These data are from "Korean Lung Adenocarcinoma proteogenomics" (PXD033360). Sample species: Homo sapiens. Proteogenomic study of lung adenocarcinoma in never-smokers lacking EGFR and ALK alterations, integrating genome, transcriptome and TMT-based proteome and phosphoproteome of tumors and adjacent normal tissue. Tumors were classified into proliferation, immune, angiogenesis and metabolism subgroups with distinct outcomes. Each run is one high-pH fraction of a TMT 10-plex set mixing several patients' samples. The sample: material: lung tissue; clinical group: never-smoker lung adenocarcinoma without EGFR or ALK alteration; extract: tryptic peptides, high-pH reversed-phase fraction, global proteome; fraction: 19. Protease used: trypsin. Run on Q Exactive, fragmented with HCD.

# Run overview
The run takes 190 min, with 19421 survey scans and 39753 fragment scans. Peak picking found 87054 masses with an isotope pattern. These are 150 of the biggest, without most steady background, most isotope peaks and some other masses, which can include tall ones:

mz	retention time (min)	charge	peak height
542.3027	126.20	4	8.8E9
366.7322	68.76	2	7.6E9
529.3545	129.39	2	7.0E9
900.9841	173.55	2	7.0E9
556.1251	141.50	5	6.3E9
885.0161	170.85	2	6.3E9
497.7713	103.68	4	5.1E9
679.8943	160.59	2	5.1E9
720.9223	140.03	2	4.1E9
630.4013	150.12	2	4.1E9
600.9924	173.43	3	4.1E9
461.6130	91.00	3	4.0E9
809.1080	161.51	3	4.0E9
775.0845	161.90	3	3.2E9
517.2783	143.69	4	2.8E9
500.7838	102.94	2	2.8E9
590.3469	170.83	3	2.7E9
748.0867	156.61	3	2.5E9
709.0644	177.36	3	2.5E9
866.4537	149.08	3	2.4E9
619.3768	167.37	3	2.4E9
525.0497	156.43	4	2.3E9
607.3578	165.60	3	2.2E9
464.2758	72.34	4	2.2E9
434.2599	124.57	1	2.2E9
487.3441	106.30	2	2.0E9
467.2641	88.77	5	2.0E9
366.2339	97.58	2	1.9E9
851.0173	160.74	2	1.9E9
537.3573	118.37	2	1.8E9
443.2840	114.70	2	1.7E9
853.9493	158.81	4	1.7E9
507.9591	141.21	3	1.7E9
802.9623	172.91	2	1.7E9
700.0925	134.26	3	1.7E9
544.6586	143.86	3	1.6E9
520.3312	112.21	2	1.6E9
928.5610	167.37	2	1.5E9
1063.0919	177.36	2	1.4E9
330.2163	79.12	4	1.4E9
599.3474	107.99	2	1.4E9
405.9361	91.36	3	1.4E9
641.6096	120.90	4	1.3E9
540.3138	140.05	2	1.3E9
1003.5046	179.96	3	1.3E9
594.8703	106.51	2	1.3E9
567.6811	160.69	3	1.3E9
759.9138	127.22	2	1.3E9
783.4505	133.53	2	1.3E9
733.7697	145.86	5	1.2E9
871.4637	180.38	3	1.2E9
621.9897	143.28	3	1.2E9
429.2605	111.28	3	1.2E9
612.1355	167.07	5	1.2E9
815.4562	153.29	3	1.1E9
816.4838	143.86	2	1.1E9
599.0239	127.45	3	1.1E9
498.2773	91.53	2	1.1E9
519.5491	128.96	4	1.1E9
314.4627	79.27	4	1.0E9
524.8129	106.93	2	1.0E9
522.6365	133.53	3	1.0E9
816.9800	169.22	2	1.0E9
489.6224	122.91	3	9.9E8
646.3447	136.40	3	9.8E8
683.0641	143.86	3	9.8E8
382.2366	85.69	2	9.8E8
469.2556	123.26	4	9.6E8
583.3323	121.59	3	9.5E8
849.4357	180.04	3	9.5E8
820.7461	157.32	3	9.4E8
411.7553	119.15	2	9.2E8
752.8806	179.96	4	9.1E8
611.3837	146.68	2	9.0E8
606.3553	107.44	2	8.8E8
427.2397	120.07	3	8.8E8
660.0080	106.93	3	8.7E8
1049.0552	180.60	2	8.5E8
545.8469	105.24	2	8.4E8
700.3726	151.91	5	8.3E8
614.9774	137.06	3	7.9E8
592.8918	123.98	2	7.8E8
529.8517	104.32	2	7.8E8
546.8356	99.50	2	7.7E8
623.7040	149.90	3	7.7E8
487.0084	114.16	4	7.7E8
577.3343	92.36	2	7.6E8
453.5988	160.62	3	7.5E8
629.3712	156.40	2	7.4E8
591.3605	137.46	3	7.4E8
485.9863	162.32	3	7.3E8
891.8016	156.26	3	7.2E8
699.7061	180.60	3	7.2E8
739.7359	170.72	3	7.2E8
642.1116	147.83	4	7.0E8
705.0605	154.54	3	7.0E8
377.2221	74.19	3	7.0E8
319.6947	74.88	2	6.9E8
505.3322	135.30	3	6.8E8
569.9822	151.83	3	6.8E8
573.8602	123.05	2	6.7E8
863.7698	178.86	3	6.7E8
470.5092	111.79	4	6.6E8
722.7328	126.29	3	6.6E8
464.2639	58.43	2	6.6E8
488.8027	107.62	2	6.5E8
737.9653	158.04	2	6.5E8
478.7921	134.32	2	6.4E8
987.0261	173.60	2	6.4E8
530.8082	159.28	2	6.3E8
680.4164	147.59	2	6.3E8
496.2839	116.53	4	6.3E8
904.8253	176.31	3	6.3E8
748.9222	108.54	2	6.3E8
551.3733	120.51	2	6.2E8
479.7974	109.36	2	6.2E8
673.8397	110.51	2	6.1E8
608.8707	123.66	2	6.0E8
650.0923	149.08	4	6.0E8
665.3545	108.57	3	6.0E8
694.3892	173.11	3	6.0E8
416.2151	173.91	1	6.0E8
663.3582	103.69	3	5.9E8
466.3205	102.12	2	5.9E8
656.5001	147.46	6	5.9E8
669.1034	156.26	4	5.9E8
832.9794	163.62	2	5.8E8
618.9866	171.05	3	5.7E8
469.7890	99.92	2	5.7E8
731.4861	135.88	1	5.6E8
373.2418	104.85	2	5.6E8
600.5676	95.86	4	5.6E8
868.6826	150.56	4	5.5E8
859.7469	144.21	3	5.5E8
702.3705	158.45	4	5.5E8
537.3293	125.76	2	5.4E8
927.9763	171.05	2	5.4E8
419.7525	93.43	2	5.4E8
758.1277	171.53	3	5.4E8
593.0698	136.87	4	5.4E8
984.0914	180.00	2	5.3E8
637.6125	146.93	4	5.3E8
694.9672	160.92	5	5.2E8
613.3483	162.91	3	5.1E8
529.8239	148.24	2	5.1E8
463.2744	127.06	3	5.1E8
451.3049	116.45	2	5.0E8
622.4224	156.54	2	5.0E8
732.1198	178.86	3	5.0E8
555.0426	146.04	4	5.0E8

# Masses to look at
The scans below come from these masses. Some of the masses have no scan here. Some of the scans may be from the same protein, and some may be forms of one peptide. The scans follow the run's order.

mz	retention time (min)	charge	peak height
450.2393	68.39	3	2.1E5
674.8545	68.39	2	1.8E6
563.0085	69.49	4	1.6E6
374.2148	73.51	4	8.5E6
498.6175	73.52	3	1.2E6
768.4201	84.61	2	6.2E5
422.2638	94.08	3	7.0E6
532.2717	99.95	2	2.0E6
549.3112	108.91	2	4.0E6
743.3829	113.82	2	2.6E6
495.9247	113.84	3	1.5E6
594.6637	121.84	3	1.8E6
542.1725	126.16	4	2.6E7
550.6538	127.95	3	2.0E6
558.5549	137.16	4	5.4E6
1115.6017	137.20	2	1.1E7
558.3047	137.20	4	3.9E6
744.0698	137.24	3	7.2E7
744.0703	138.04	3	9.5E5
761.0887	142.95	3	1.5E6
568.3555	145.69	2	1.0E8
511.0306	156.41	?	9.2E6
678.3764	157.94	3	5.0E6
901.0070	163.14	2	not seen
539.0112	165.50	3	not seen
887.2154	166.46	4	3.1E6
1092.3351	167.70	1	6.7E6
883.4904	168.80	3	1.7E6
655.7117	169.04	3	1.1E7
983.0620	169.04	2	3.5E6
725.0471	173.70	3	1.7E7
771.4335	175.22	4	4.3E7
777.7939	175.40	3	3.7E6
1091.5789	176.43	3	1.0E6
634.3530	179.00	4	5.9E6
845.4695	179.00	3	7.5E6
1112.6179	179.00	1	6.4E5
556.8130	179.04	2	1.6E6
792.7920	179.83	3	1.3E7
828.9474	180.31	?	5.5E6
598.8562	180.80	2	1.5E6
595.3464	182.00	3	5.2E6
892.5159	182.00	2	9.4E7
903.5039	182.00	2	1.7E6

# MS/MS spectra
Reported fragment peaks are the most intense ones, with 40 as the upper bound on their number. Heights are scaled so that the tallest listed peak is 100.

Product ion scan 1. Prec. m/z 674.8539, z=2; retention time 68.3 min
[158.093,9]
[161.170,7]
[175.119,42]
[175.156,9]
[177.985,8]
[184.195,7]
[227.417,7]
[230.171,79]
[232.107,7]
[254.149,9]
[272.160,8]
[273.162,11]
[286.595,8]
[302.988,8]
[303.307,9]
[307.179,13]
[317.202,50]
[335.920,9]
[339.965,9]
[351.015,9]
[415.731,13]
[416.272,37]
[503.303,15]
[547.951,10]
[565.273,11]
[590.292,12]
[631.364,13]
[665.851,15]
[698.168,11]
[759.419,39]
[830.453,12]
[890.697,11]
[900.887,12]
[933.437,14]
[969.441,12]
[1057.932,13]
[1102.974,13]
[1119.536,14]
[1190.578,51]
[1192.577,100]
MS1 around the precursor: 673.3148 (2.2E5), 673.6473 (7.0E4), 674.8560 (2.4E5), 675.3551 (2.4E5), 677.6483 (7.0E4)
Matches:
1. (tmt)-SVSQQASQER - 99%
Source protein: Phosphatidylinositide phosphatase SAC2 (INPP5F, Q9Y2H2)
Explained peaks:
175.119: y1
590.292: y5
933.437: y8
317.202: b1
416.272: b2
503.303: b3
631.364: b4
759.419: b5
830.453: b6
158.093: y1-NH3
665.851: p-H2O++
230.171: intact tag

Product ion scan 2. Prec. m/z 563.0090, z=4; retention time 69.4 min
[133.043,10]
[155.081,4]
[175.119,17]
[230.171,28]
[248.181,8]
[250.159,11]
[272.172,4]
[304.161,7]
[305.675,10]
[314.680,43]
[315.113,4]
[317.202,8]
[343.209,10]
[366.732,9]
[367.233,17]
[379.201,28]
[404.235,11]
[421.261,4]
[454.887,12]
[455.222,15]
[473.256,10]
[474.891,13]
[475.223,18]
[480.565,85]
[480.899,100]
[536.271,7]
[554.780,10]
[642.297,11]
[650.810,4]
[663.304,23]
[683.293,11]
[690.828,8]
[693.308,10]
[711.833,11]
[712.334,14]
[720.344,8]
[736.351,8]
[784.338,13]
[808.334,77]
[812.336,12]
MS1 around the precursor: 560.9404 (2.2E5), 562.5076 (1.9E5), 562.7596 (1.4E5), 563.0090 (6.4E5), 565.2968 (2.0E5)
Matches:
1. (tmt)-SSC(cam)EDPGC(cam)PRDEERAPR with an M+2 precursor - 99%
Source protein: Tyrosine-protein kinase HCK (HCK, P08631)
Explained peaks:
175.119: y1
272.172: y2
343.209: y3
250.159: y4++
314.680: y5++
379.201: y6++
720.344: y12++
480.565: y12+++
317.202: b1
404.235: b2
693.308: b4
808.334: b5
305.675: y5-H2O++
554.780: y9-NH3++
663.304: y11-NH3++
711.833: y12-NH3++
536.271: a3
155.081: internal PG
315.113: internal PGC(cam)
683.293: internal PGC(cam)PRD
133.043: imm. C(cam)
230.171: intact tag
480.899: y12+++ isotope
712.334: y12-NH3++ isotope

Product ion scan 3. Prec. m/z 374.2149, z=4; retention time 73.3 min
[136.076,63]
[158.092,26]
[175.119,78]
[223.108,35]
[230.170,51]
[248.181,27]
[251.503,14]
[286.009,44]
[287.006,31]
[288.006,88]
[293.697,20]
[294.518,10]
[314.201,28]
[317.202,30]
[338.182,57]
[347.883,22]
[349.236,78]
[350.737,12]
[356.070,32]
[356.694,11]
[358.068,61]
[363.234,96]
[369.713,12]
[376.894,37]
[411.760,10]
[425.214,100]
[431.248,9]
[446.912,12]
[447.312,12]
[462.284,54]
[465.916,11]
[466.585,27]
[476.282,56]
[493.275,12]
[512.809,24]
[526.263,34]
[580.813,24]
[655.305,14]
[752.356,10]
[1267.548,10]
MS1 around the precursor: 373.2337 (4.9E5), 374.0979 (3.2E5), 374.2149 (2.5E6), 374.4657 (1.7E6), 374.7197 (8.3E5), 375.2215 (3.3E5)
Matches:
1. (tmt)-SLRRPETSYR - 99%
Source protein: Tenascin (TNC, P24821)
Explained peaks:
175.119: y1
338.182: y2
425.214: y3
526.263: y4
655.305: y5
752.356: y6
317.202: b1
293.697: b3++
158.092: y1-NH3
580.813: y9-NH3++
363.234: b4-NH3++
411.760: b5-NH3++
476.282: b6-NH3++
369.713: p-H2O++++
136.076: imm. Y
230.170: intact tag

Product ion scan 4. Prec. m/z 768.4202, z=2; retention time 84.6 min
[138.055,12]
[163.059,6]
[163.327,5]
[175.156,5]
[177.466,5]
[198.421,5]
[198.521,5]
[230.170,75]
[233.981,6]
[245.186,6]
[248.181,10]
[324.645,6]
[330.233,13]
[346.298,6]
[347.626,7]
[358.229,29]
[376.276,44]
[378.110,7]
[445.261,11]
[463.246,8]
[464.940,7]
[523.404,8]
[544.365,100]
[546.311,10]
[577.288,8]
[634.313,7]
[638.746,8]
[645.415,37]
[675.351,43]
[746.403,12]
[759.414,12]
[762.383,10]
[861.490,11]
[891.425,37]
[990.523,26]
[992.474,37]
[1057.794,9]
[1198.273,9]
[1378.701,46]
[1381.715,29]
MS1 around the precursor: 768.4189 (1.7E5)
Matches:
1. (tmt)-QSTESETPAK(tmt) - 99%
Source protein: GRB2-associated-binding protein 1 (GAB1, Q13480)
Explained peaks:
376.276: y1
544.365: y3
645.415: y4
861.490: y6
990.523: y7
358.229: b1
445.261: b2
546.311: b3
675.351: b4
762.383: b5
891.425: b6
992.474: b7
330.233: a1
759.414: p-H2O++
230.170: intact tag

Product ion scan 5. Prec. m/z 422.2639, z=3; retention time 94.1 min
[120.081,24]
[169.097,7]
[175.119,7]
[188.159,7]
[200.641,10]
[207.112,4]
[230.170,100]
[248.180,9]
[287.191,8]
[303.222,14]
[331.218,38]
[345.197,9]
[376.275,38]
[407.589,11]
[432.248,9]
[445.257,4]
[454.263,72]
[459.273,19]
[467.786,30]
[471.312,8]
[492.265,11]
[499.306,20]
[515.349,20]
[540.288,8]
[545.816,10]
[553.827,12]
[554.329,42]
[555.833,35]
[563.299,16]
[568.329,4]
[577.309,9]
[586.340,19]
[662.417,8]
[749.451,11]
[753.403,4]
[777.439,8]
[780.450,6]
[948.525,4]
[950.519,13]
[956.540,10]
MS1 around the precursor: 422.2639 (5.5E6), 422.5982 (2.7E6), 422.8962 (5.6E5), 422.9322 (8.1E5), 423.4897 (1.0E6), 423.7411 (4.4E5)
Matches:
1. (tmt)-TPASFRK(tmt) - 65%
2. anything else - 35%
Source protein: TBC1 domain family member 23 (TBC1D23, Q9NUY8), if the peptide is right
Explained peaks:
376.275: y1
467.786: y6++
331.218: b1
499.306: b3
586.340: b4
445.257: b6++
515.349: y2-NH3
662.417: y3-NH3
749.451: y4-NH3
459.273: y6-NH3++
568.329: b4-H2O
303.222: a1
471.312: a3
120.081: imm. F
230.170: intact tag

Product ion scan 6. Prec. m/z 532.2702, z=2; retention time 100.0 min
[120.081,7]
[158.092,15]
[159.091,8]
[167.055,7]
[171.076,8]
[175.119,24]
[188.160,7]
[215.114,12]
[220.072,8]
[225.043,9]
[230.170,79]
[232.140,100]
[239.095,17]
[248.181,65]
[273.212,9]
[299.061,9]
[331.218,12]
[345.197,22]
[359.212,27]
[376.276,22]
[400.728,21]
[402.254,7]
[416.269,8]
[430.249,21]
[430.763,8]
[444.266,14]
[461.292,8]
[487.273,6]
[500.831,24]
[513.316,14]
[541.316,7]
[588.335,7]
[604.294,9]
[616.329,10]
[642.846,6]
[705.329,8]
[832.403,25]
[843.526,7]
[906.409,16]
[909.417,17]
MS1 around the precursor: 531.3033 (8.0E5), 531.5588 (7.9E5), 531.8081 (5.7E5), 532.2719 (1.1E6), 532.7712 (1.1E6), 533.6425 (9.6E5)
Matches:
1. (tmt)-EAWTDGR - 98%
Source protein: GRB2-associated-binding protein 1 (GAB1, Q13480)
Explained peaks:
175.119: y1
232.140: y2
705.329: y6
359.212: b1
430.249: b2
616.329: b3
832.403: b5
158.092: y1-NH3
215.114: y2-NH3
331.218: a1
402.254: a2
588.335: a3
159.091: imm. W
230.170: intact tag

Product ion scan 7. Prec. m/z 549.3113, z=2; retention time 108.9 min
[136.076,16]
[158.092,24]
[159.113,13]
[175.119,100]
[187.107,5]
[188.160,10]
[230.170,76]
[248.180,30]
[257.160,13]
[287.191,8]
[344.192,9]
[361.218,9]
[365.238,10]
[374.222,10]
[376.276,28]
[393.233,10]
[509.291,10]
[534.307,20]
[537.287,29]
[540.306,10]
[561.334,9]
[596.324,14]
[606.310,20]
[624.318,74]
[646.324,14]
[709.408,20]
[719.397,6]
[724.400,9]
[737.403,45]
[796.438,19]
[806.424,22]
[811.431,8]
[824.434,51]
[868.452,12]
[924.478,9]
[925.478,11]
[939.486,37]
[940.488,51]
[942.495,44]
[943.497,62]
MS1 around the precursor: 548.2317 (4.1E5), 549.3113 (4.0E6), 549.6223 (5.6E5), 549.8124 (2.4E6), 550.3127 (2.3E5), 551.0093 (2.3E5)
Matches:
1. (tmt)-GSYSLSVR - 99%
Source protein: Tyrosine-protein kinase HCK (HCK, P08631) (or a close relative)
Explained peaks:
175.119: y1
361.218: y3
561.334: y5
724.400: y6
811.431: y7
287.191: b1
374.222: b2
537.287: b3
624.318: b4
737.403: b5
824.434: b6
158.092: y1-NH3
257.160: y2-NH3
344.192: y3-NH3
606.310: b4-H2O
719.397: b5-H2O
806.424: b6-H2O
509.291: a3
596.324: a4
709.408: a5
796.438: a6
540.306: p-H2O++
159.113: internal SV-CO
187.107: internal SV
136.076: imm. Y
230.170: intact tag

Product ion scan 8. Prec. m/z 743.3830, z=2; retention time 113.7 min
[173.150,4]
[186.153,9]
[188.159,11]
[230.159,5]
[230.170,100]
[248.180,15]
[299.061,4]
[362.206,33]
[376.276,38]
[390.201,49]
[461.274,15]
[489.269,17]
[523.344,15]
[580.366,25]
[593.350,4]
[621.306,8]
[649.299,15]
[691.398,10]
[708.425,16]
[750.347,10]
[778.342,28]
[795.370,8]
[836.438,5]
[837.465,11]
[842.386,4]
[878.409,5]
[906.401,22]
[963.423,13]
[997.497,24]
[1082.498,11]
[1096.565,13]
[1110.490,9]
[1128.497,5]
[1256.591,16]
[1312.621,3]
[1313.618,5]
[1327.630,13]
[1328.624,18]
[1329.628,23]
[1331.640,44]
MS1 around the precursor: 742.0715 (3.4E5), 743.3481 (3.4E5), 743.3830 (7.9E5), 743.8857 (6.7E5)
Matches:
1. (tmt)-C(cam)VC(cam)EQGFK(tmt) - 99%
Source protein: Tenascin (TNC, P24821)
Explained peaks:
376.276: y1
523.344: y2
580.366: y3
708.425: y4
837.465: y5
997.497: y6
1096.565: y7
390.201: b1
489.269: b2
649.299: b3
778.342: b4
906.401: b5
963.423: b6
1110.490: b7
691.398: y4-NH3
362.206: a1
461.274: a2
621.306: a3
750.347: a4
878.409: a5
1082.498: a7
230.170: intact tag

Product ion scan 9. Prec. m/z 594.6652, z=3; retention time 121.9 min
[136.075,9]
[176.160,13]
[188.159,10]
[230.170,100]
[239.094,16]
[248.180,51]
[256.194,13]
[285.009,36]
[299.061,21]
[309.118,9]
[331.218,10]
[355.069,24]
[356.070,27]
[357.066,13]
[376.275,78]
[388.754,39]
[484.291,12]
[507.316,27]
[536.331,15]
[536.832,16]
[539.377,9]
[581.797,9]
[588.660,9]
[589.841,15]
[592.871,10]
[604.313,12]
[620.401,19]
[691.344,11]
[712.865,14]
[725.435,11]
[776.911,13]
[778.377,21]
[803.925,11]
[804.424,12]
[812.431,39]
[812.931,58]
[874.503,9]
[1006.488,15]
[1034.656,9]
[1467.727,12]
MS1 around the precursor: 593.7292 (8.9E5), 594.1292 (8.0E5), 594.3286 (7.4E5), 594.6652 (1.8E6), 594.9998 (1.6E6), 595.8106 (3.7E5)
Matches:
1. (tmt)-TGSESSIDRLMK(tmt) - 99%
Source protein: Coatomer subunit gamma-1 (COPG1, Q9Y678)
Explained peaks:
376.275: y1
507.316: y2
620.401: y3
388.754: y4++
589.841: y8++
331.218: b1
604.313: b4
691.344: b5
778.377: b6
1006.488: b8
581.797: b9++
874.503: y5-NH3
588.660: p-H2O+++
230.170: intact tag

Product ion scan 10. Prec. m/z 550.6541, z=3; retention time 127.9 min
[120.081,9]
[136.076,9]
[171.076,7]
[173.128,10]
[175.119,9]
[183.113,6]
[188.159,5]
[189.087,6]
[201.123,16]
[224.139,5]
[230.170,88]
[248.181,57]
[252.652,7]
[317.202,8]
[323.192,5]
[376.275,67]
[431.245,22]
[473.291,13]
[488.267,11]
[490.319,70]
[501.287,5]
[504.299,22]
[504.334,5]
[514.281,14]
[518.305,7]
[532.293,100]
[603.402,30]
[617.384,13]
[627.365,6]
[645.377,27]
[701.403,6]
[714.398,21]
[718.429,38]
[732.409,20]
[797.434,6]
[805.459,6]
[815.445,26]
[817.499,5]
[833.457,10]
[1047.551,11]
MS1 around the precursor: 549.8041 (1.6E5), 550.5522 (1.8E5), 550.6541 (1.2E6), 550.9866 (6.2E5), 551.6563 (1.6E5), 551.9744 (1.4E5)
Matches:
1. (tmt)-SNTISTVDLNK(tmt) - 99%
Source protein: GRB2-associated-binding protein 1 (GAB1, Q13480)
Explained peaks:
376.275: y1
490.319: y2
603.402: y3
718.429: y4
817.499: y5
317.202: b1
431.245: b2
532.293: b3
645.377: b4
732.409: b5
833.457: b6
1047.551: b8
473.291: y2-NH3
701.403: y4-NH3
514.281: b3-H2O
627.365: b4-H2O
714.398: b5-H2O
815.445: b6-H2O
504.299: a3
617.384: a4
805.459: a6
171.076: internal ST-H2O
173.128: internal IS-CO
183.113: internal IS-H2O
189.087: internal ST
201.123: internal IS
230.170: intact tag

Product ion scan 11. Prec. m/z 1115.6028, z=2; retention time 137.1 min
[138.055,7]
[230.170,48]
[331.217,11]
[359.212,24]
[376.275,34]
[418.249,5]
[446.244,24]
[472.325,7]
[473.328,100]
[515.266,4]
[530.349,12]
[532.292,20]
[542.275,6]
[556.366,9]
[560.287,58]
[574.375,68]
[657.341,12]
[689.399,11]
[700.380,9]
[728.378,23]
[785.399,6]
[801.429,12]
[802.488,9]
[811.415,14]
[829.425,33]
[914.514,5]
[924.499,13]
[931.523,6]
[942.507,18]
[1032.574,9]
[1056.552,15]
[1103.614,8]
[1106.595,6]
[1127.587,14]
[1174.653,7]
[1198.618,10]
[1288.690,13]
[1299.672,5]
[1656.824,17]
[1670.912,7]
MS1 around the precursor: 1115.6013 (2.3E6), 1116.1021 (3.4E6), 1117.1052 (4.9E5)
Matches:
1. (tmt)-ESNPATINAATELDTPK(tmt) - 99%
Source protein: Tenascin (TNC, P24821)
Explained peaks:
376.275: y1
473.328: y2
574.375: y3
689.399: y4
802.488: y5
931.523: y6
1032.574: y7
1103.614: y8
1174.653: y9
1288.690: y10
1670.912: y14
359.212: b1
446.244: b2
560.287: b3
657.341: b4
728.378: b5
829.425: b6
942.507: b7
1056.552: b8
1127.587: b9
1198.618: b10
1299.672: b11
1656.824: b14
556.366: y3-H2O
542.275: b3-H2O
811.415: b6-H2O
924.499: b7-H2O
331.217: a1
418.249: a2
532.292: a3
700.380: a5
801.429: a6
914.514: a7
1106.595: p-H2O++
230.170: intact tag

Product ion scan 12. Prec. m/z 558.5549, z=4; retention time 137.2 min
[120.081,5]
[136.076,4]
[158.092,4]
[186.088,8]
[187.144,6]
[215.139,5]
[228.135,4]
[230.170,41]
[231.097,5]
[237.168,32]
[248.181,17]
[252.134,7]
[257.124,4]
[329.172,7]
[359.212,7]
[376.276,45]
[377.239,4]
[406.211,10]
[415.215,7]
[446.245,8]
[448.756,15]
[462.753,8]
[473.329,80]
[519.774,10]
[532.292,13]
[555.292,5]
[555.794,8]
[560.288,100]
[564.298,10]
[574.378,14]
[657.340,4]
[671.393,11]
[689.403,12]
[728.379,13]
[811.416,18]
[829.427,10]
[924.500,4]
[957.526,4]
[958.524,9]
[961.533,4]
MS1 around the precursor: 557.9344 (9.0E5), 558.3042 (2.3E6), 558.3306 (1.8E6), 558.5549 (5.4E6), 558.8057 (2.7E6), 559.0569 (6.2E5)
Matches:
1. (tmt)-ESNPATINAATELDTPK(tmt) with an M+1 precursor - 99%
Source protein: Tenascin (TNC, P24821)
Explained peaks:
376.276: y1
473.329: y2
237.168: y2++
574.378: y3
689.403: y4
359.212: b1
446.245: b2
560.288: b3
657.340: b4
728.379: b5
829.427: b6
671.393: y4-H2O
811.416: b6-H2O
924.500: b7-H2O
532.292: a3
158.092: internal NA-CO
186.088: internal NA
187.144: internal TI-CO
215.139: internal TI
228.135: internal IN
231.097: internal TE
257.124: internal NAA
230.170: intact tag

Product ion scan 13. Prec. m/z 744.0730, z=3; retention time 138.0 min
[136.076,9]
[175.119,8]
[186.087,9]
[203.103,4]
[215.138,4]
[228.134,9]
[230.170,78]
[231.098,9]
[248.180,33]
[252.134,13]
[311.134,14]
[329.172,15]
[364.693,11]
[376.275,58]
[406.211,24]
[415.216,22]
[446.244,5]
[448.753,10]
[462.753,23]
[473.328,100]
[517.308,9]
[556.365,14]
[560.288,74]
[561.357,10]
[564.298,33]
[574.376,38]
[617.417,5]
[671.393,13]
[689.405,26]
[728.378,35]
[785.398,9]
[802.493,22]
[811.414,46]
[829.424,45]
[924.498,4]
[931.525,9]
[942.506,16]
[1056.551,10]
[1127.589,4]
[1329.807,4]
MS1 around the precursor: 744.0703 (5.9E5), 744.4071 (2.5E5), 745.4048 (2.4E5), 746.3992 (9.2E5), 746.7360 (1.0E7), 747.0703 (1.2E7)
Same neutral mass as scan 11, at another charge. Recurring here: scan 11's b8, b9, y1, y2, y3, y4, y5 and y6.
Matches:
1. (tmt)-ESNPATINAATELDTPK(tmt) - 99%
Source protein: Tenascin (TNC, P24821)
Explained peaks:
376.275: y1
473.328: y2
574.376: y3
689.405: y4
802.493: y5
931.525: y6
446.244: b2
560.288: b3
728.378: b5
829.424: b6
942.506: b7
1056.551: b8
1127.589: b9
556.365: y3-H2O
671.393: y4-H2O
811.414: b6-H2O
924.498: b7-H2O
186.087: internal NA
203.103: internal TE-CO
215.138: internal TI
228.134: internal IN
231.098: internal TE
415.216: internal ATEL
230.170: intact tag

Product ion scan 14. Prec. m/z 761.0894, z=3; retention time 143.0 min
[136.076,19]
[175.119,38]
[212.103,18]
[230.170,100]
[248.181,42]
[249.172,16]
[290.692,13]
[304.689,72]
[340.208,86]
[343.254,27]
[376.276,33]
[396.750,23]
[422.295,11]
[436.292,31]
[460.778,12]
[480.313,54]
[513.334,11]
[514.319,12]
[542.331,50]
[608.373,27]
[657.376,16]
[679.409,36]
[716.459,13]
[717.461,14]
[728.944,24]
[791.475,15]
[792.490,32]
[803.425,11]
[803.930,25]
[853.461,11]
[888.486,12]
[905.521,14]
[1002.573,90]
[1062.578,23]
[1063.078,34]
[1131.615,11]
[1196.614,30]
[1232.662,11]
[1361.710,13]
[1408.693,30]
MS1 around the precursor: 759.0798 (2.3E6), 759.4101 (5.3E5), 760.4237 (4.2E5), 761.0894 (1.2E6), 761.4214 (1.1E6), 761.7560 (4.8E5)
Matches:
1. (tmt)-LHQALQETEPNYQVLIR - 99%
Source protein: Annexin A9 (ANXA9, O76027)
Explained peaks:
175.119: y1
791.475: y6
905.521: y7
1002.573: y8
1131.615: y9
1232.662: y10
1361.710: y11
343.254: b1
480.313: b2
608.373: b3
304.689: b3++
679.409: b4
340.208: b4++
792.490: b5
396.750: b5++
460.778: b6++
888.486: y7-NH3
212.103: internal PN
136.076: imm. Y
230.170: intact tag

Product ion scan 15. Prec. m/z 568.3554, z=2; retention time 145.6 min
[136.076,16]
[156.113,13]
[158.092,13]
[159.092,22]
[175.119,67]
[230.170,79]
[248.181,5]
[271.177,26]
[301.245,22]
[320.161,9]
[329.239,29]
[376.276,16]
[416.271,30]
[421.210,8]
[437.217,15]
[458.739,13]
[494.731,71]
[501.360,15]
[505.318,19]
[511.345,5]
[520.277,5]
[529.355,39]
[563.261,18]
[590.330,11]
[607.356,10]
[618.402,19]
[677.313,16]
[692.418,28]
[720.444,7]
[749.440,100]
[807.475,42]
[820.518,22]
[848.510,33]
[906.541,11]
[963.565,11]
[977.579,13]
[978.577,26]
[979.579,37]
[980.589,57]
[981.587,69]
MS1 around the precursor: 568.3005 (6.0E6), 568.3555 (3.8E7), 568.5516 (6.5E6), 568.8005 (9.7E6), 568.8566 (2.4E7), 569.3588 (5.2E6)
Matches:
1. (tmt)-VSIYGVIR - 99%
Source protein: Tenascin (TNC, P24821)
Explained peaks:
175.119: y1
607.356: y5
720.444: y6
807.475: y7
329.239: b1
416.271: b2
529.355: b3
692.418: b4
749.440: b5
848.510: b6
158.092: y1-NH3
271.177: y2-NH3
590.330: y5-NH3
511.345: b3-H2O
301.245: a1
501.360: a3
820.518: a6
320.161: internal YGV
421.210: internal SIYG
136.076: imm. Y
230.170: intact tag

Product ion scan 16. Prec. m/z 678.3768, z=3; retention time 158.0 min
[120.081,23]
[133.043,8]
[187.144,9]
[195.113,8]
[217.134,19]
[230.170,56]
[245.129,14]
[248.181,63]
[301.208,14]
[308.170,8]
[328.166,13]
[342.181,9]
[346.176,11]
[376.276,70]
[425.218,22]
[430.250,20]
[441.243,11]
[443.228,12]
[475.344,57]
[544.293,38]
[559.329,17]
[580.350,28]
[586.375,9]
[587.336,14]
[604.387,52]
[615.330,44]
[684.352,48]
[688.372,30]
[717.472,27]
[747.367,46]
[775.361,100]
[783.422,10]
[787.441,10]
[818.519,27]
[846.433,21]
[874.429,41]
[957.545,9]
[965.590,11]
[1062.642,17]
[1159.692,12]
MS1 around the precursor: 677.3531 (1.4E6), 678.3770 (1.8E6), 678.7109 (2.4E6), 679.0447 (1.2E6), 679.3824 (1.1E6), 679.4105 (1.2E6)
Matches:
1. (tmt)-AENAC(cam)VPPFTIEVK(tmt) - 99%
Source protein: Glycine amidinotransferase, mitochondrial (GATM, P50440)
Explained peaks:
376.276: y1
475.344: y2
604.387: y3
717.472: y4
818.519: y5
965.590: y6
1062.642: y7
1159.692: y8
580.350: y8++
301.208: b1
430.250: b2
544.293: b3
615.330: b4
775.361: b5
874.429: b6
586.375: y3-H2O
587.336: a4
747.367: a5
846.433: a6
195.113: internal PP
217.134: internal PF-CO
245.129: internal PF
328.166: internal PFT-H2O
342.181: internal PPF
346.176: internal PFT
443.228: internal PPFT
120.081: imm. F
133.043: imm. C(cam)
230.170: intact tag

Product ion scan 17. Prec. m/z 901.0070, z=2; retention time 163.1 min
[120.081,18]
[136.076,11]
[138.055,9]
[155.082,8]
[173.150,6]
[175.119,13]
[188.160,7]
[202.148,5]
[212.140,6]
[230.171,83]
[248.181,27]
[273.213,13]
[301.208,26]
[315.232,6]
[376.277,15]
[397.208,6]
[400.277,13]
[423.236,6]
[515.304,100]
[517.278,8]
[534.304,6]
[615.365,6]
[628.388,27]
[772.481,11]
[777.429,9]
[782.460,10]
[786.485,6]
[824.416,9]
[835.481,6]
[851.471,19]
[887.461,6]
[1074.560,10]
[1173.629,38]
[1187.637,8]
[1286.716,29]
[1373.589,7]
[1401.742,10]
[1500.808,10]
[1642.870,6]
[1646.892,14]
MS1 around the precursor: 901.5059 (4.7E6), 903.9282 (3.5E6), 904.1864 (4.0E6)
Matches:
1. (tmt)-AVDIPGLEAATPYRV - 99%
Source protein: Tenascin (TNC, P24821)
Explained peaks:
534.304: y4
777.429: y7
1173.629: y11
1286.716: y12
1401.742: y13
1500.808: y14
301.208: b1
400.277: b2
515.304: b3
628.388: b4
782.460: b6
517.278: y4-NH3
273.213: a1
155.082: internal PG
397.208: internal PGLE
136.076: imm. Y
230.171: intact tag

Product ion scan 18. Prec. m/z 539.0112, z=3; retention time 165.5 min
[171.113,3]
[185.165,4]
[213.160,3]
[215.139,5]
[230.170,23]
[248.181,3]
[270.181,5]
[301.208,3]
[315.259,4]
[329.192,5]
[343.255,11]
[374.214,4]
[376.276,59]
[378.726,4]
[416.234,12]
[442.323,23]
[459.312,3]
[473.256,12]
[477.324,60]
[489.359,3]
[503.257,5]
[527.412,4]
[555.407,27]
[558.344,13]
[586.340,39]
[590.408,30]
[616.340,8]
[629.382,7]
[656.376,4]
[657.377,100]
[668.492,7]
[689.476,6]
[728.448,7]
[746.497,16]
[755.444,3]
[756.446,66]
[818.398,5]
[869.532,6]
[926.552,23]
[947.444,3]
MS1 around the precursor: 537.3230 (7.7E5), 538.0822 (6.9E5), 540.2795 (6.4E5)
Matches:
1. (tmt)-EAINVIGVTLK(tmt) - 98%
Source protein: Ral GTPase-activating protein subunit alpha-2 (RALGAPA2, Q2PPJ7)
Explained peaks:
376.276: y1
489.359: y2
590.408: y3
689.476: y4
746.497: y5
657.377: b4
756.446: b5
869.532: b6
926.552: b7
629.382: a4
728.448: a5
171.113: internal IG
185.165: internal VI-CO
213.160: internal VI
215.139: internal TL
270.181: internal VIG
230.170: intact tag

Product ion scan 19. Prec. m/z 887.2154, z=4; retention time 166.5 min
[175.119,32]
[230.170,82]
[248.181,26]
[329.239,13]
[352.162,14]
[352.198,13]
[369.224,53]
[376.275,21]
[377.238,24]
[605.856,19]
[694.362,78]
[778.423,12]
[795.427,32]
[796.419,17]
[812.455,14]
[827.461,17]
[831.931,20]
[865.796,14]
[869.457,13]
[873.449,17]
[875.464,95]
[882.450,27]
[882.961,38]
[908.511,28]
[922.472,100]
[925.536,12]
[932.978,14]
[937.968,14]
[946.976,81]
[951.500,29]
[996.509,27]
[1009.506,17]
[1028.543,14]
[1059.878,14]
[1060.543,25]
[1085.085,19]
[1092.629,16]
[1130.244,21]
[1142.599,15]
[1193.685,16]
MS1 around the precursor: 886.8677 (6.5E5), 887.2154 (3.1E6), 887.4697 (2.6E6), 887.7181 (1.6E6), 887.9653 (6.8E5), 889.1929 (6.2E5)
Matches:
1. (tmt)-FTTDLDSPRDLTATEVQSETALLTWRPPR - 99%
Source protein: Tenascin (TNC, P24821)
Explained peaks:
175.119: y1
369.224: y3
812.455: y6
925.536: y7
605.856: y10++
827.461: y14++
1028.543: y18++
1085.085: y19++
1142.599: y20++
875.464: y23+++
951.500: y25+++
377.238: b1
694.362: b4
922.472: b6
1009.506: b7
796.419: b12++
831.931: b13++
882.450: b14++
946.976: b15++
996.509: b16++
1060.543: b17++
1059.878: b26+++
352.198: y3-NH3
795.427: y6-NH3
908.511: y7-NH3
1092.629: y9-NH3
1193.685: y10-NH3
873.449: b14-H2O++
937.968: b15-H2O++
882.961: p-NH3++++
230.170: intact tag

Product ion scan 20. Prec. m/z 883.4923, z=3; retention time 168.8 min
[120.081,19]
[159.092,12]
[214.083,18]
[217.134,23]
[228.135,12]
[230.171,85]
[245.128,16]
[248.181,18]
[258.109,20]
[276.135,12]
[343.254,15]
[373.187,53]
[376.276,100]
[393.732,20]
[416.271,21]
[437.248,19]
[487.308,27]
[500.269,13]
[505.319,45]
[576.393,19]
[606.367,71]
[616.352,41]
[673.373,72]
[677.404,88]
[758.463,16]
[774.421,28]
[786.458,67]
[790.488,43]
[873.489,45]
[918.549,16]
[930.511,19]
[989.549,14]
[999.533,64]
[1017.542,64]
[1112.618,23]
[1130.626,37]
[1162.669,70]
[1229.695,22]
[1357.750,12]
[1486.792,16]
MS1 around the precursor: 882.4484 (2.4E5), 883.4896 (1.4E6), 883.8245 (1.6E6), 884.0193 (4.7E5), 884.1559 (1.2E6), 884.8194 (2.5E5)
Matches:
1. (tmt)-SVAEGLSGSLVQEPFQLATEK(tmt) - 99%
Source protein: Targeting protein for Xklp2 (TPX2, Q9ULW0)
Explained peaks:
376.276: y1
505.319: y2
606.367: y3
677.404: y4
790.488: y5
918.549: y6
1162.669: y8
416.271: b2
487.308: b3
616.352: b4
673.373: b5
786.458: b6
873.489: b7
930.511: b8
1017.542: b9
1130.626: b10
1229.695: b11
1357.750: b12
1486.792: b13
999.533: b9-H2O
1112.618: b10-H2O
758.463: a6
989.549: a9
217.134: internal PF-CO
228.135: internal VQ
245.128: internal PF
258.109: internal QE
276.135: internal FQ
373.187: internal PFQ
120.081: imm. F
230.171: intact tag

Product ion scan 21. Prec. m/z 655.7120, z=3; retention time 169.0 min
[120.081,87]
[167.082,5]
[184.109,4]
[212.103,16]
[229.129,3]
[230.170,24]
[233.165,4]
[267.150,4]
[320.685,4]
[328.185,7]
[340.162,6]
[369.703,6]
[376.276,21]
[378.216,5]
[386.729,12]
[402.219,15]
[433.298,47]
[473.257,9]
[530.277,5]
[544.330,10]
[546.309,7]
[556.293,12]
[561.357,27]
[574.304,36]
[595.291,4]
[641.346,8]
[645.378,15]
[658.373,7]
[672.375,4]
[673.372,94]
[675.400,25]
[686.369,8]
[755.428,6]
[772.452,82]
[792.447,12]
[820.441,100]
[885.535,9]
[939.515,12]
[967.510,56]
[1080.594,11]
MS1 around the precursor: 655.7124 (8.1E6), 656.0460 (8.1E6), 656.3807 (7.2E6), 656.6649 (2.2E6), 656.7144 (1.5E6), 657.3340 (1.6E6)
Matches:
1. (tmt)-GDATVFFILPNQGK(tmt) - 99%
Source protein: Kallistatin (SERPINA4, P29622)
Explained peaks:
376.276: y1
433.298: y2
561.357: y3
675.400: y4
772.452: y5
386.729: y5++
885.535: y6
402.219: b2
473.257: b3
574.304: b4
673.372: b5
820.441: b6
967.510: b7
1080.594: b8
544.330: y3-NH3
658.373: y4-NH3
755.428: y5-NH3
378.216: y5-NH3++
556.293: b4-H2O
546.309: a4
645.378: a5
792.447: a6
939.515: a7
184.109: internal PN-CO
212.103: internal PN
340.162: internal PNQ
120.081: imm. F
230.170: intact tag

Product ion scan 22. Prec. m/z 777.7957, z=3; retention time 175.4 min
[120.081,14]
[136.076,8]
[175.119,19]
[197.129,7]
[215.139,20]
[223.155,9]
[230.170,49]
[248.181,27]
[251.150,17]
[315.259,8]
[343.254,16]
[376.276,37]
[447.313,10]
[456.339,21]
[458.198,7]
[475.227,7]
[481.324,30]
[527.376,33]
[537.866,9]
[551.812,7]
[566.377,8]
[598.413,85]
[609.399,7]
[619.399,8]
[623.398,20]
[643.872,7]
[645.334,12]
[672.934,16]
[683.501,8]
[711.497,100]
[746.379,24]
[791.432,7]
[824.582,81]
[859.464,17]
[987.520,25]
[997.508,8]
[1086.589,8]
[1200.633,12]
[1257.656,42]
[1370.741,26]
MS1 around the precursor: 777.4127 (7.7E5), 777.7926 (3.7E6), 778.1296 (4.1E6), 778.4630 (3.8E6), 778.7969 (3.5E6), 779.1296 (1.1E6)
Matches:
1. (tmt)-ILAAILHLGNVQITAVGNER - 99%
Source protein: Unconventional myosin-Vc (MYO5C, Q9NQX4)
Explained peaks:
175.119: y1
475.227: y4
645.334: y6
746.379: y7
859.464: y8
987.520: y9
1086.589: y10
1200.633: y11
1257.656: y12
1370.741: y13
343.254: b1
456.339: b2
527.376: b3
598.413: b4
711.497: b5
824.582: b6
481.324: b7++
537.866: b8++
566.377: b9++
623.398: b10++
672.934: b11++
458.198: y4-NH3
315.259: a1
683.501: a5
197.129: internal IT-H2O
215.139: internal IT
223.155: internal LH-CO
251.150: internal LH
230.170: intact tag

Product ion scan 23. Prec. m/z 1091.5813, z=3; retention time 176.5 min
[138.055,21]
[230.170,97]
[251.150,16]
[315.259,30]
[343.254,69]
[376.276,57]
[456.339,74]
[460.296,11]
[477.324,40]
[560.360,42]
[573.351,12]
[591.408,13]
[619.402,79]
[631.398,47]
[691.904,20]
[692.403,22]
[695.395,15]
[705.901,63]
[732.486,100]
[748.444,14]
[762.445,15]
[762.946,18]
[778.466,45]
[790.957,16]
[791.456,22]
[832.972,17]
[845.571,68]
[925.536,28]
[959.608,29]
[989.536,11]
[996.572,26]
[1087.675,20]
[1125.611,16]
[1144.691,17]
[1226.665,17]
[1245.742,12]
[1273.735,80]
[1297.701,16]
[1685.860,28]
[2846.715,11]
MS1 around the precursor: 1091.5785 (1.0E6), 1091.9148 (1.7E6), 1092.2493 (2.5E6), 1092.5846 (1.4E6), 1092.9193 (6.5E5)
Matches:
1. (tmt)-ILYLINQGEHLGTTEATEAFFAM(ox)TK(tmt) - 99%
Source protein: Coatomer subunit gamma-1 (COPG1, Q9Y678)
Explained peaks:
376.276: y1
477.324: y2
695.395: y4
989.536: y6
343.254: b1
456.339: b2
619.402: b3
732.486: b4
845.571: b5
959.608: b6
1087.675: b7
1144.691: b8
1273.735: b9
705.901: b10++
762.445: b11++
790.957: b12++
460.296: y2-NH3
560.360: y3-CH4SO
631.398: y4-CH4SO
778.466: y5-CH4SO
925.536: y6-CH4SO
996.572: y7-CH4SO
1125.611: y8-CH4SO
1226.665: y9-CH4SO
1297.701: y10-CH4SO
1685.860: y14-CH4SO
832.972: b13-NH3++
315.259: a1
591.408: a3
1245.742: a9
251.150: internal HL
230.170: intact tag
762.946: b11++ isotope
791.456: b12++ isotope

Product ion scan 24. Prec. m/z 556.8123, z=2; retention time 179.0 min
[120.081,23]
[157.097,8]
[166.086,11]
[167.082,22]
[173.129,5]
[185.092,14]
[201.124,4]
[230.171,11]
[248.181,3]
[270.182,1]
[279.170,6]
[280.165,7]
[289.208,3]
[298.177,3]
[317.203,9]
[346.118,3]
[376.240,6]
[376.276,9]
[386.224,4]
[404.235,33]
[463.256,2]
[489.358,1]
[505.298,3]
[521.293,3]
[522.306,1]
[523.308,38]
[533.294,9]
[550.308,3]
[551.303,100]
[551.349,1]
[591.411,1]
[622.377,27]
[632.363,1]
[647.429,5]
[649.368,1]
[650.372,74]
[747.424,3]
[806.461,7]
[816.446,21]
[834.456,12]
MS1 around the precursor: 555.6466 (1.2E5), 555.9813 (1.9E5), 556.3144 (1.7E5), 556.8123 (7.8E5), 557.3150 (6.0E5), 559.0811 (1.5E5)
Matches:
1. (tmt)-SSFVPSLF - 99%
Source protein: Caspase-7 (CASP7, P55210)
Explained peaks:
166.086: y1
279.170: y2
463.256: y4
317.203: b1
404.235: b2
551.303: b3
650.372: b4
747.424: b5
834.456: b6
386.224: b2-H2O
533.294: b3-H2O
632.363: b4-H2O
816.446: b6-H2O
289.208: a1
376.240: a2
523.308: a3
622.377: a4
806.461: a6
157.097: internal PS-CO
167.082: internal PS-H2O
173.129: internal SL-CO
185.092: internal PS
201.124: internal SL
280.165: internal PSL-H2O
298.177: internal PSL
120.081: imm. F
230.171: intact tag

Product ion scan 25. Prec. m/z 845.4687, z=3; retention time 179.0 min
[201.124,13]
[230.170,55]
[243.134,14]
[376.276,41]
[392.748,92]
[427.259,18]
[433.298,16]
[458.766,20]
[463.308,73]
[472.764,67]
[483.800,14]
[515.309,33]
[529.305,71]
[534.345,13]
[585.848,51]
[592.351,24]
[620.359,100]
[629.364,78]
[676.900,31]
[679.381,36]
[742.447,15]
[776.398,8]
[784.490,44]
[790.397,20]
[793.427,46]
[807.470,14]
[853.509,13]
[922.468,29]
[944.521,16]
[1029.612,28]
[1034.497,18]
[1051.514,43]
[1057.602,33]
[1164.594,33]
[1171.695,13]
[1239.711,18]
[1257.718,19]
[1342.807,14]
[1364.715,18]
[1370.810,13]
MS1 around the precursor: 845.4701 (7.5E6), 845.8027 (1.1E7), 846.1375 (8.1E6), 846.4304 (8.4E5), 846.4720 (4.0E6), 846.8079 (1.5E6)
Matches:
1. (tmt)-RAIVDC(cam)IISIIEENSESK(tmt) - 99%
Source protein: Coatomer subunit gamma-1 (COPG1, Q9Y678)
Explained peaks:
376.276: y1
463.308: y2
592.351: y3
679.381: y4
793.427: y5
922.468: y6
1051.514: y7
1164.594: y8
1364.715: y10
784.490: b5
392.748: b5++
944.521: b6
472.764: b6++
1057.602: b7
529.305: b7++
585.848: b8++
1257.718: b9
629.364: b9++
1370.810: b10
742.447: b11++
776.398: y5-NH3
1239.711: b9-H2O
620.359: b9-H2O++
676.900: b10-H2O++
1029.612: a7
1342.807: a10
201.124: internal IS
243.134: internal IE
230.170: intact tag

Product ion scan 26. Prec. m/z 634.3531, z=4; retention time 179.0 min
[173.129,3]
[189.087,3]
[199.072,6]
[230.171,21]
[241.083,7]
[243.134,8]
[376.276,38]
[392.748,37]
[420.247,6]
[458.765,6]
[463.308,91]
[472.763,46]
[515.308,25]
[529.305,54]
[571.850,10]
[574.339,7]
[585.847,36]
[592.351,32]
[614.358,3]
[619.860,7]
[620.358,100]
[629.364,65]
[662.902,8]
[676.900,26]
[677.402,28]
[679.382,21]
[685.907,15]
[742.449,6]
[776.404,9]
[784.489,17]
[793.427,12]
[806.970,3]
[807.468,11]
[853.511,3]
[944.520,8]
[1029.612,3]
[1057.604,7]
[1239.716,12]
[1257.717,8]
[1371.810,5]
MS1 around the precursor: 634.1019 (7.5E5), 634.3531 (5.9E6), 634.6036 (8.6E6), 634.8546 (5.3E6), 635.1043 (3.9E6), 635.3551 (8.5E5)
Same neutral mass as scan 25, at another charge and at about the same time. Shared peaks include that scan's b9, b9++, b11++, y1, y2, y3, y4 and y5.
Matches:
1. (tmt)-RAIVDC(cam)IISIIEENSESK(tmt) - 99%
Source protein: Coatomer subunit gamma-1 (COPG1, Q9Y678)
Explained peaks:
376.276: y1
463.308: y2
592.351: y3
679.382: y4
793.427: y5
784.489: b5
392.748: b5++
944.520: b6
472.763: b6++
1057.604: b7
529.305: b7++
585.847: b8++
1257.717: b9
629.364: b9++
685.907: b10++
742.449: b11++
806.970: b12++
574.339: y3-H2O
776.404: y5-NH3
1239.716: b9-H2O
620.358: b9-H2O++
676.900: b10-H2O++
1029.612: a7
243.134: internal IE
230.171: intact tag
677.402: b10-H2O++ isotope

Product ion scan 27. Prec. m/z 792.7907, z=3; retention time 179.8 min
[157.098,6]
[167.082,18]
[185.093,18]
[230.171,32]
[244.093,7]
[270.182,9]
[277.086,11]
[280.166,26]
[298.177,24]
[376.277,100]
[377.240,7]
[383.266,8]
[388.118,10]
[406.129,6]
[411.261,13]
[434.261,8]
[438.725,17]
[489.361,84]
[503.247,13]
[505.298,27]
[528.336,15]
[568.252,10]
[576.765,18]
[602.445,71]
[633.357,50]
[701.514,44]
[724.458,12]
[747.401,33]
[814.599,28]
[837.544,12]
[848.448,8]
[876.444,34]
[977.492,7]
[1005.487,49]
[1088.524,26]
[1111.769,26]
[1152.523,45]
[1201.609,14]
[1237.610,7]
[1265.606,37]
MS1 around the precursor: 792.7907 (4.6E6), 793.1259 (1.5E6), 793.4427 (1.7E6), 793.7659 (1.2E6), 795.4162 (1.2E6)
Matches:
1. (tmt)-FGAQNEEM(ox)LPSILVLLK(tmt) - 99%
Source protein: Coatomer subunit gamma-1 (COPG1, Q9Y678)
Explained peaks:
376.277: y1
489.361: y2
602.445: y3
701.514: y4
814.599: y5
1111.769: y8
377.240: b1
434.261: b2
505.298: b3
633.357: b4
747.401: b5
876.444: b6
1005.487: b7
1152.523: b8
1265.606: b9
1088.524: b8-CH4SO
1201.609: b9-CH4SO
848.448: a6
977.492: a7
1237.610: a9
157.098: internal PS-CO
167.082: internal PS-H2O
185.093: internal PS
244.093: internal NE
277.086: internal EM(ox)
280.166: internal LPS-H2O
298.177: internal LPS
388.118: internal EEM(ox)-H2O
406.129: internal EEM(ox)
411.261: internal LPSI
230.171: intact tag

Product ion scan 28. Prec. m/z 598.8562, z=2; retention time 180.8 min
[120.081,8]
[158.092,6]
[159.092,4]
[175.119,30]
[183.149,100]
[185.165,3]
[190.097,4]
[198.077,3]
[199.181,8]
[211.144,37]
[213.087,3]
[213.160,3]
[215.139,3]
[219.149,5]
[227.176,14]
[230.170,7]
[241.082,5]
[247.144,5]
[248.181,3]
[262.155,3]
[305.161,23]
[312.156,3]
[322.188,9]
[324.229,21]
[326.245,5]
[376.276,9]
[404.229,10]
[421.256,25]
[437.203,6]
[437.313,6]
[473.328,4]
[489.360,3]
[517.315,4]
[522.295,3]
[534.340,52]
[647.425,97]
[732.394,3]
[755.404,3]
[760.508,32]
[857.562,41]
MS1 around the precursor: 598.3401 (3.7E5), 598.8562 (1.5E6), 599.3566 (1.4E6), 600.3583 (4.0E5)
Matches: unknown

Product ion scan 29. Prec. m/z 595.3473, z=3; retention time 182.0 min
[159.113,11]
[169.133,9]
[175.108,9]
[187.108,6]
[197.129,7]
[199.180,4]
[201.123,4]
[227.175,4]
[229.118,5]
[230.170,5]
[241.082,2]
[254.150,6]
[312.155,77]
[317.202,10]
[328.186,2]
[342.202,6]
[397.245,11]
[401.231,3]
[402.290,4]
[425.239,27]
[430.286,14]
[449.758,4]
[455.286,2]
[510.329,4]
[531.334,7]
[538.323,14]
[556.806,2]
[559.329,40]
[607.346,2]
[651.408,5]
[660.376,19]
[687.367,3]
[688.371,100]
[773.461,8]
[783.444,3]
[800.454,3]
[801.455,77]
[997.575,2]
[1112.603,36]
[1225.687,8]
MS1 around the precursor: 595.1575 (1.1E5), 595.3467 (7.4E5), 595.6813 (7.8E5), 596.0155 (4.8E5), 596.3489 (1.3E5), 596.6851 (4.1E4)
Matches:
1. (tmt)-SLEELPVDIILASVG - 99%
Source protein: Coatomer subunit gamma-1 (COPG1, Q9Y678)
Explained peaks:
175.108: y2
317.202: b1
430.286: b2
559.329: b3
688.371: b4
801.455: b5
997.575: b7
1112.603: b8
1225.687: b9
783.444: b5-H2O
402.290: a2
531.334: a3
660.376: a4
773.461: a5
159.113: internal SV-CO
169.133: internal PV-CO
187.108: internal SV
197.129: internal PV
199.180: internal II-CO
201.123: internal DI-CO
227.175: internal II
229.118: internal DI
312.155: internal PVD
328.186: internal VDI
342.202: internal DII
425.239: internal LPVD
455.286: internal DIIL
538.323: internal PVDII
651.408: internal PVDIIL
230.170: intact tag

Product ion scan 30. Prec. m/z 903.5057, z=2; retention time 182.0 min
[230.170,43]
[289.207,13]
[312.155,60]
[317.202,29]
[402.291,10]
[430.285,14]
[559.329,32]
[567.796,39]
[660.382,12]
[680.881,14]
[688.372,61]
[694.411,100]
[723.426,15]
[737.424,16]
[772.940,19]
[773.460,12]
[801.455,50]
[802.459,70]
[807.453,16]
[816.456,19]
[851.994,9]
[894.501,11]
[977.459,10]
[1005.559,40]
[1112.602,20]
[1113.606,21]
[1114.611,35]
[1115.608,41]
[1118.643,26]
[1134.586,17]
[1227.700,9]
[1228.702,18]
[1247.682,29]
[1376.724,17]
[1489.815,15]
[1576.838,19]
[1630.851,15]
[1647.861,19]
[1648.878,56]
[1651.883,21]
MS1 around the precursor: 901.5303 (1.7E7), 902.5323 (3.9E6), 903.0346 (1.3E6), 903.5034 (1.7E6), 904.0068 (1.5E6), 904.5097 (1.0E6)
Relative to scan 29, this peptide measures about 21.98 Da heavier. Recurring here: scan 29's b1, b2, b3, b4 and b5. Shifted by that mass: scan 29's b8 to 1134.586.
Matches:
1. (tmt)-SLEELPVDIILASVG + a sodium ion in place of a proton (+21.982 Da) (site open) - 90%
Source protein: Coatomer subunit gamma-1 (COPG1, Q9Y678)
Explained peaks:
1005.559: y10
1118.643: y11
1376.724: y13
1489.815: y14
317.202: b1
430.285: b2
559.329: b3
688.372: b4
801.455: b5
1134.586: b8
289.207: a1
402.291: a2
773.460: a5
894.501: p-H2O++
230.170: intact tag

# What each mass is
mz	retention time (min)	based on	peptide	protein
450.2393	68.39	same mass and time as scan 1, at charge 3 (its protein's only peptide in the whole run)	(tmt)-SVSQQASQER	INPP5F (rests on one peptide)
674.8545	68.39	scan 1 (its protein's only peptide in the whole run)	(tmt)-SVSQQASQER	INPP5F (rests on one peptide)
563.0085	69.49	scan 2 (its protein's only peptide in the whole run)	(tmt)-SSC(cam)EDPGC(cam)PRDEERAPR with an M+2 precursor	HCK (rests on one peptide)
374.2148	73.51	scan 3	(tmt)-SLRRPETSYR	TNC
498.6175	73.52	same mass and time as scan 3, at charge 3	(tmt)-SLRRPETSYR	TNC
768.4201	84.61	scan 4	(tmt)-QSTESETPAK(tmt)	GAB1
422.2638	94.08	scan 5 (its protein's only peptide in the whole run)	(tmt)-TPASFRK(tmt) (uncertain)	TBC1D23, if the peptide is right (rests on one peptide)
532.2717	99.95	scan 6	(tmt)-EAWTDGR	GAB1
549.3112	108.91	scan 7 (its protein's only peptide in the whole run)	(tmt)-GSYSLSVR	HCK (or a close relative) (rests on one peptide)
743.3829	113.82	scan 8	(tmt)-C(cam)VC(cam)EQGFK(tmt)	TNC
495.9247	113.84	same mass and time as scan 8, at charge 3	(tmt)-C(cam)VC(cam)EQGFK(tmt)	TNC
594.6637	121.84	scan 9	(tmt)-TGSESSIDRLMK(tmt)	COPG1
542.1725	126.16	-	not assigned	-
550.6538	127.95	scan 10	(tmt)-SNTISTVDLNK(tmt)	GAB1
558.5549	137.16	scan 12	(tmt)-ESNPATINAATELDTPK(tmt) with an M+1 precursor	TNC
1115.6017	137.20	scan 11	(tmt)-ESNPATINAATELDTPK(tmt)	TNC
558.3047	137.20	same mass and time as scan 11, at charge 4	(tmt)-ESNPATINAATELDTPK(tmt)	TNC
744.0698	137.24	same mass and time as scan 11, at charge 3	(tmt)-ESNPATINAATELDTPK(tmt)	TNC
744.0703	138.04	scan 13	(tmt)-ESNPATINAATELDTPK(tmt)	TNC
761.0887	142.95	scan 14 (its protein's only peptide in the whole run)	(tmt)-LHQALQETEPNYQVLIR	ANXA9 (rests on one peptide)
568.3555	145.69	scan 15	(tmt)-VSIYGVIR	TNC
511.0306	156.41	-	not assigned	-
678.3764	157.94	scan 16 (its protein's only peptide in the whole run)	(tmt)-AENAC(cam)VPPFTIEVK(tmt)	GATM (rests on one peptide)
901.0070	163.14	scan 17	(tmt)-AVDIPGLEAATPYRV	TNC
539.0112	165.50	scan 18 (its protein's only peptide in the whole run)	(tmt)-EAINVIGVTLK(tmt)	RALGAPA2 (rests on one peptide)
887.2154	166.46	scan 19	(tmt)-FTTDLDSPRDLTATEVQSETALLTWRPPR	TNC
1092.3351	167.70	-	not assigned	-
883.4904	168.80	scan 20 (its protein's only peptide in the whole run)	(tmt)-SVAEGLSGSLVQEPFQLATEK(tmt)	TPX2 (rests on one peptide)
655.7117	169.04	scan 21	(tmt)-GDATVFFILPNQGK(tmt)	SERPINA4
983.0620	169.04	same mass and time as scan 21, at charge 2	(tmt)-GDATVFFILPNQGK(tmt)	SERPINA4
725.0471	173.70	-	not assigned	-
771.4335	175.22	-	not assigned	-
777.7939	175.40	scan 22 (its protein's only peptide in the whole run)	(tmt)-ILAAILHLGNVQITAVGNER	MYO5C (rests on one peptide)
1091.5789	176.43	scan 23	(tmt)-ILYLINQGEHLGTTEATEAFFAM(ox)TK(tmt)	COPG1
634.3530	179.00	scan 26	(tmt)-RAIVDC(cam)IISIIEENSESK(tmt)	COPG1
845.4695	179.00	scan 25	(tmt)-RAIVDC(cam)IISIIEENSESK(tmt)	COPG1
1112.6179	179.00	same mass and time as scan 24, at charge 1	(tmt)-SSFVPSLF	CASP7
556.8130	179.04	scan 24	(tmt)-SSFVPSLF	CASP7
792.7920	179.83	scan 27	(tmt)-FGAQNEEM(ox)LPSILVLLK(tmt)	COPG1
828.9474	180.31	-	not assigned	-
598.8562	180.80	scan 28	not assigned	-
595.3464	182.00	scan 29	(tmt)-SLEELPVDIILASVG	COPG1
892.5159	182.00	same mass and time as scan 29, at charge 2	(tmt)-SLEELPVDIILASVG	COPG1
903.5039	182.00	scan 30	(tmt)-SLEELPVDIILASVG + a sodium ion in place of a proton (+21.982 Da) (site open)	COPG1

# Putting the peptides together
- Scans 2 and 7: 2 peptides of Tyrosine-protein kinase HCK (HCK, P08631). These scans cover residues 5-21 and 178-185 of its 526 residues. 1 of the peptides could also come from a close relative.
- Scans 3, 8, 11, 12, 13, 15, 17 and 19: 6 peptides of Tenascin (TNC, P24821). These scans cover residues 454-461, 760-769, 973-989, 1401-1422 and 1883-1911 of its 2201 residues.
- Scans 4, 6 and 10: 3 peptides of GRB2-associated-binding protein 1 (GAB1, Q13480). These scans cover residues 385-395 and 675-691 of its 694 residues.
- Scans 9, 23, 25, 26, 27, 29 and 30: 5 peptides of Coatomer subunit gamma-1 (COPG1, Q9Y678). These scans cover residues 51-75, 351-362, 415-432, 498-514 and 860-874 of its 874 residues.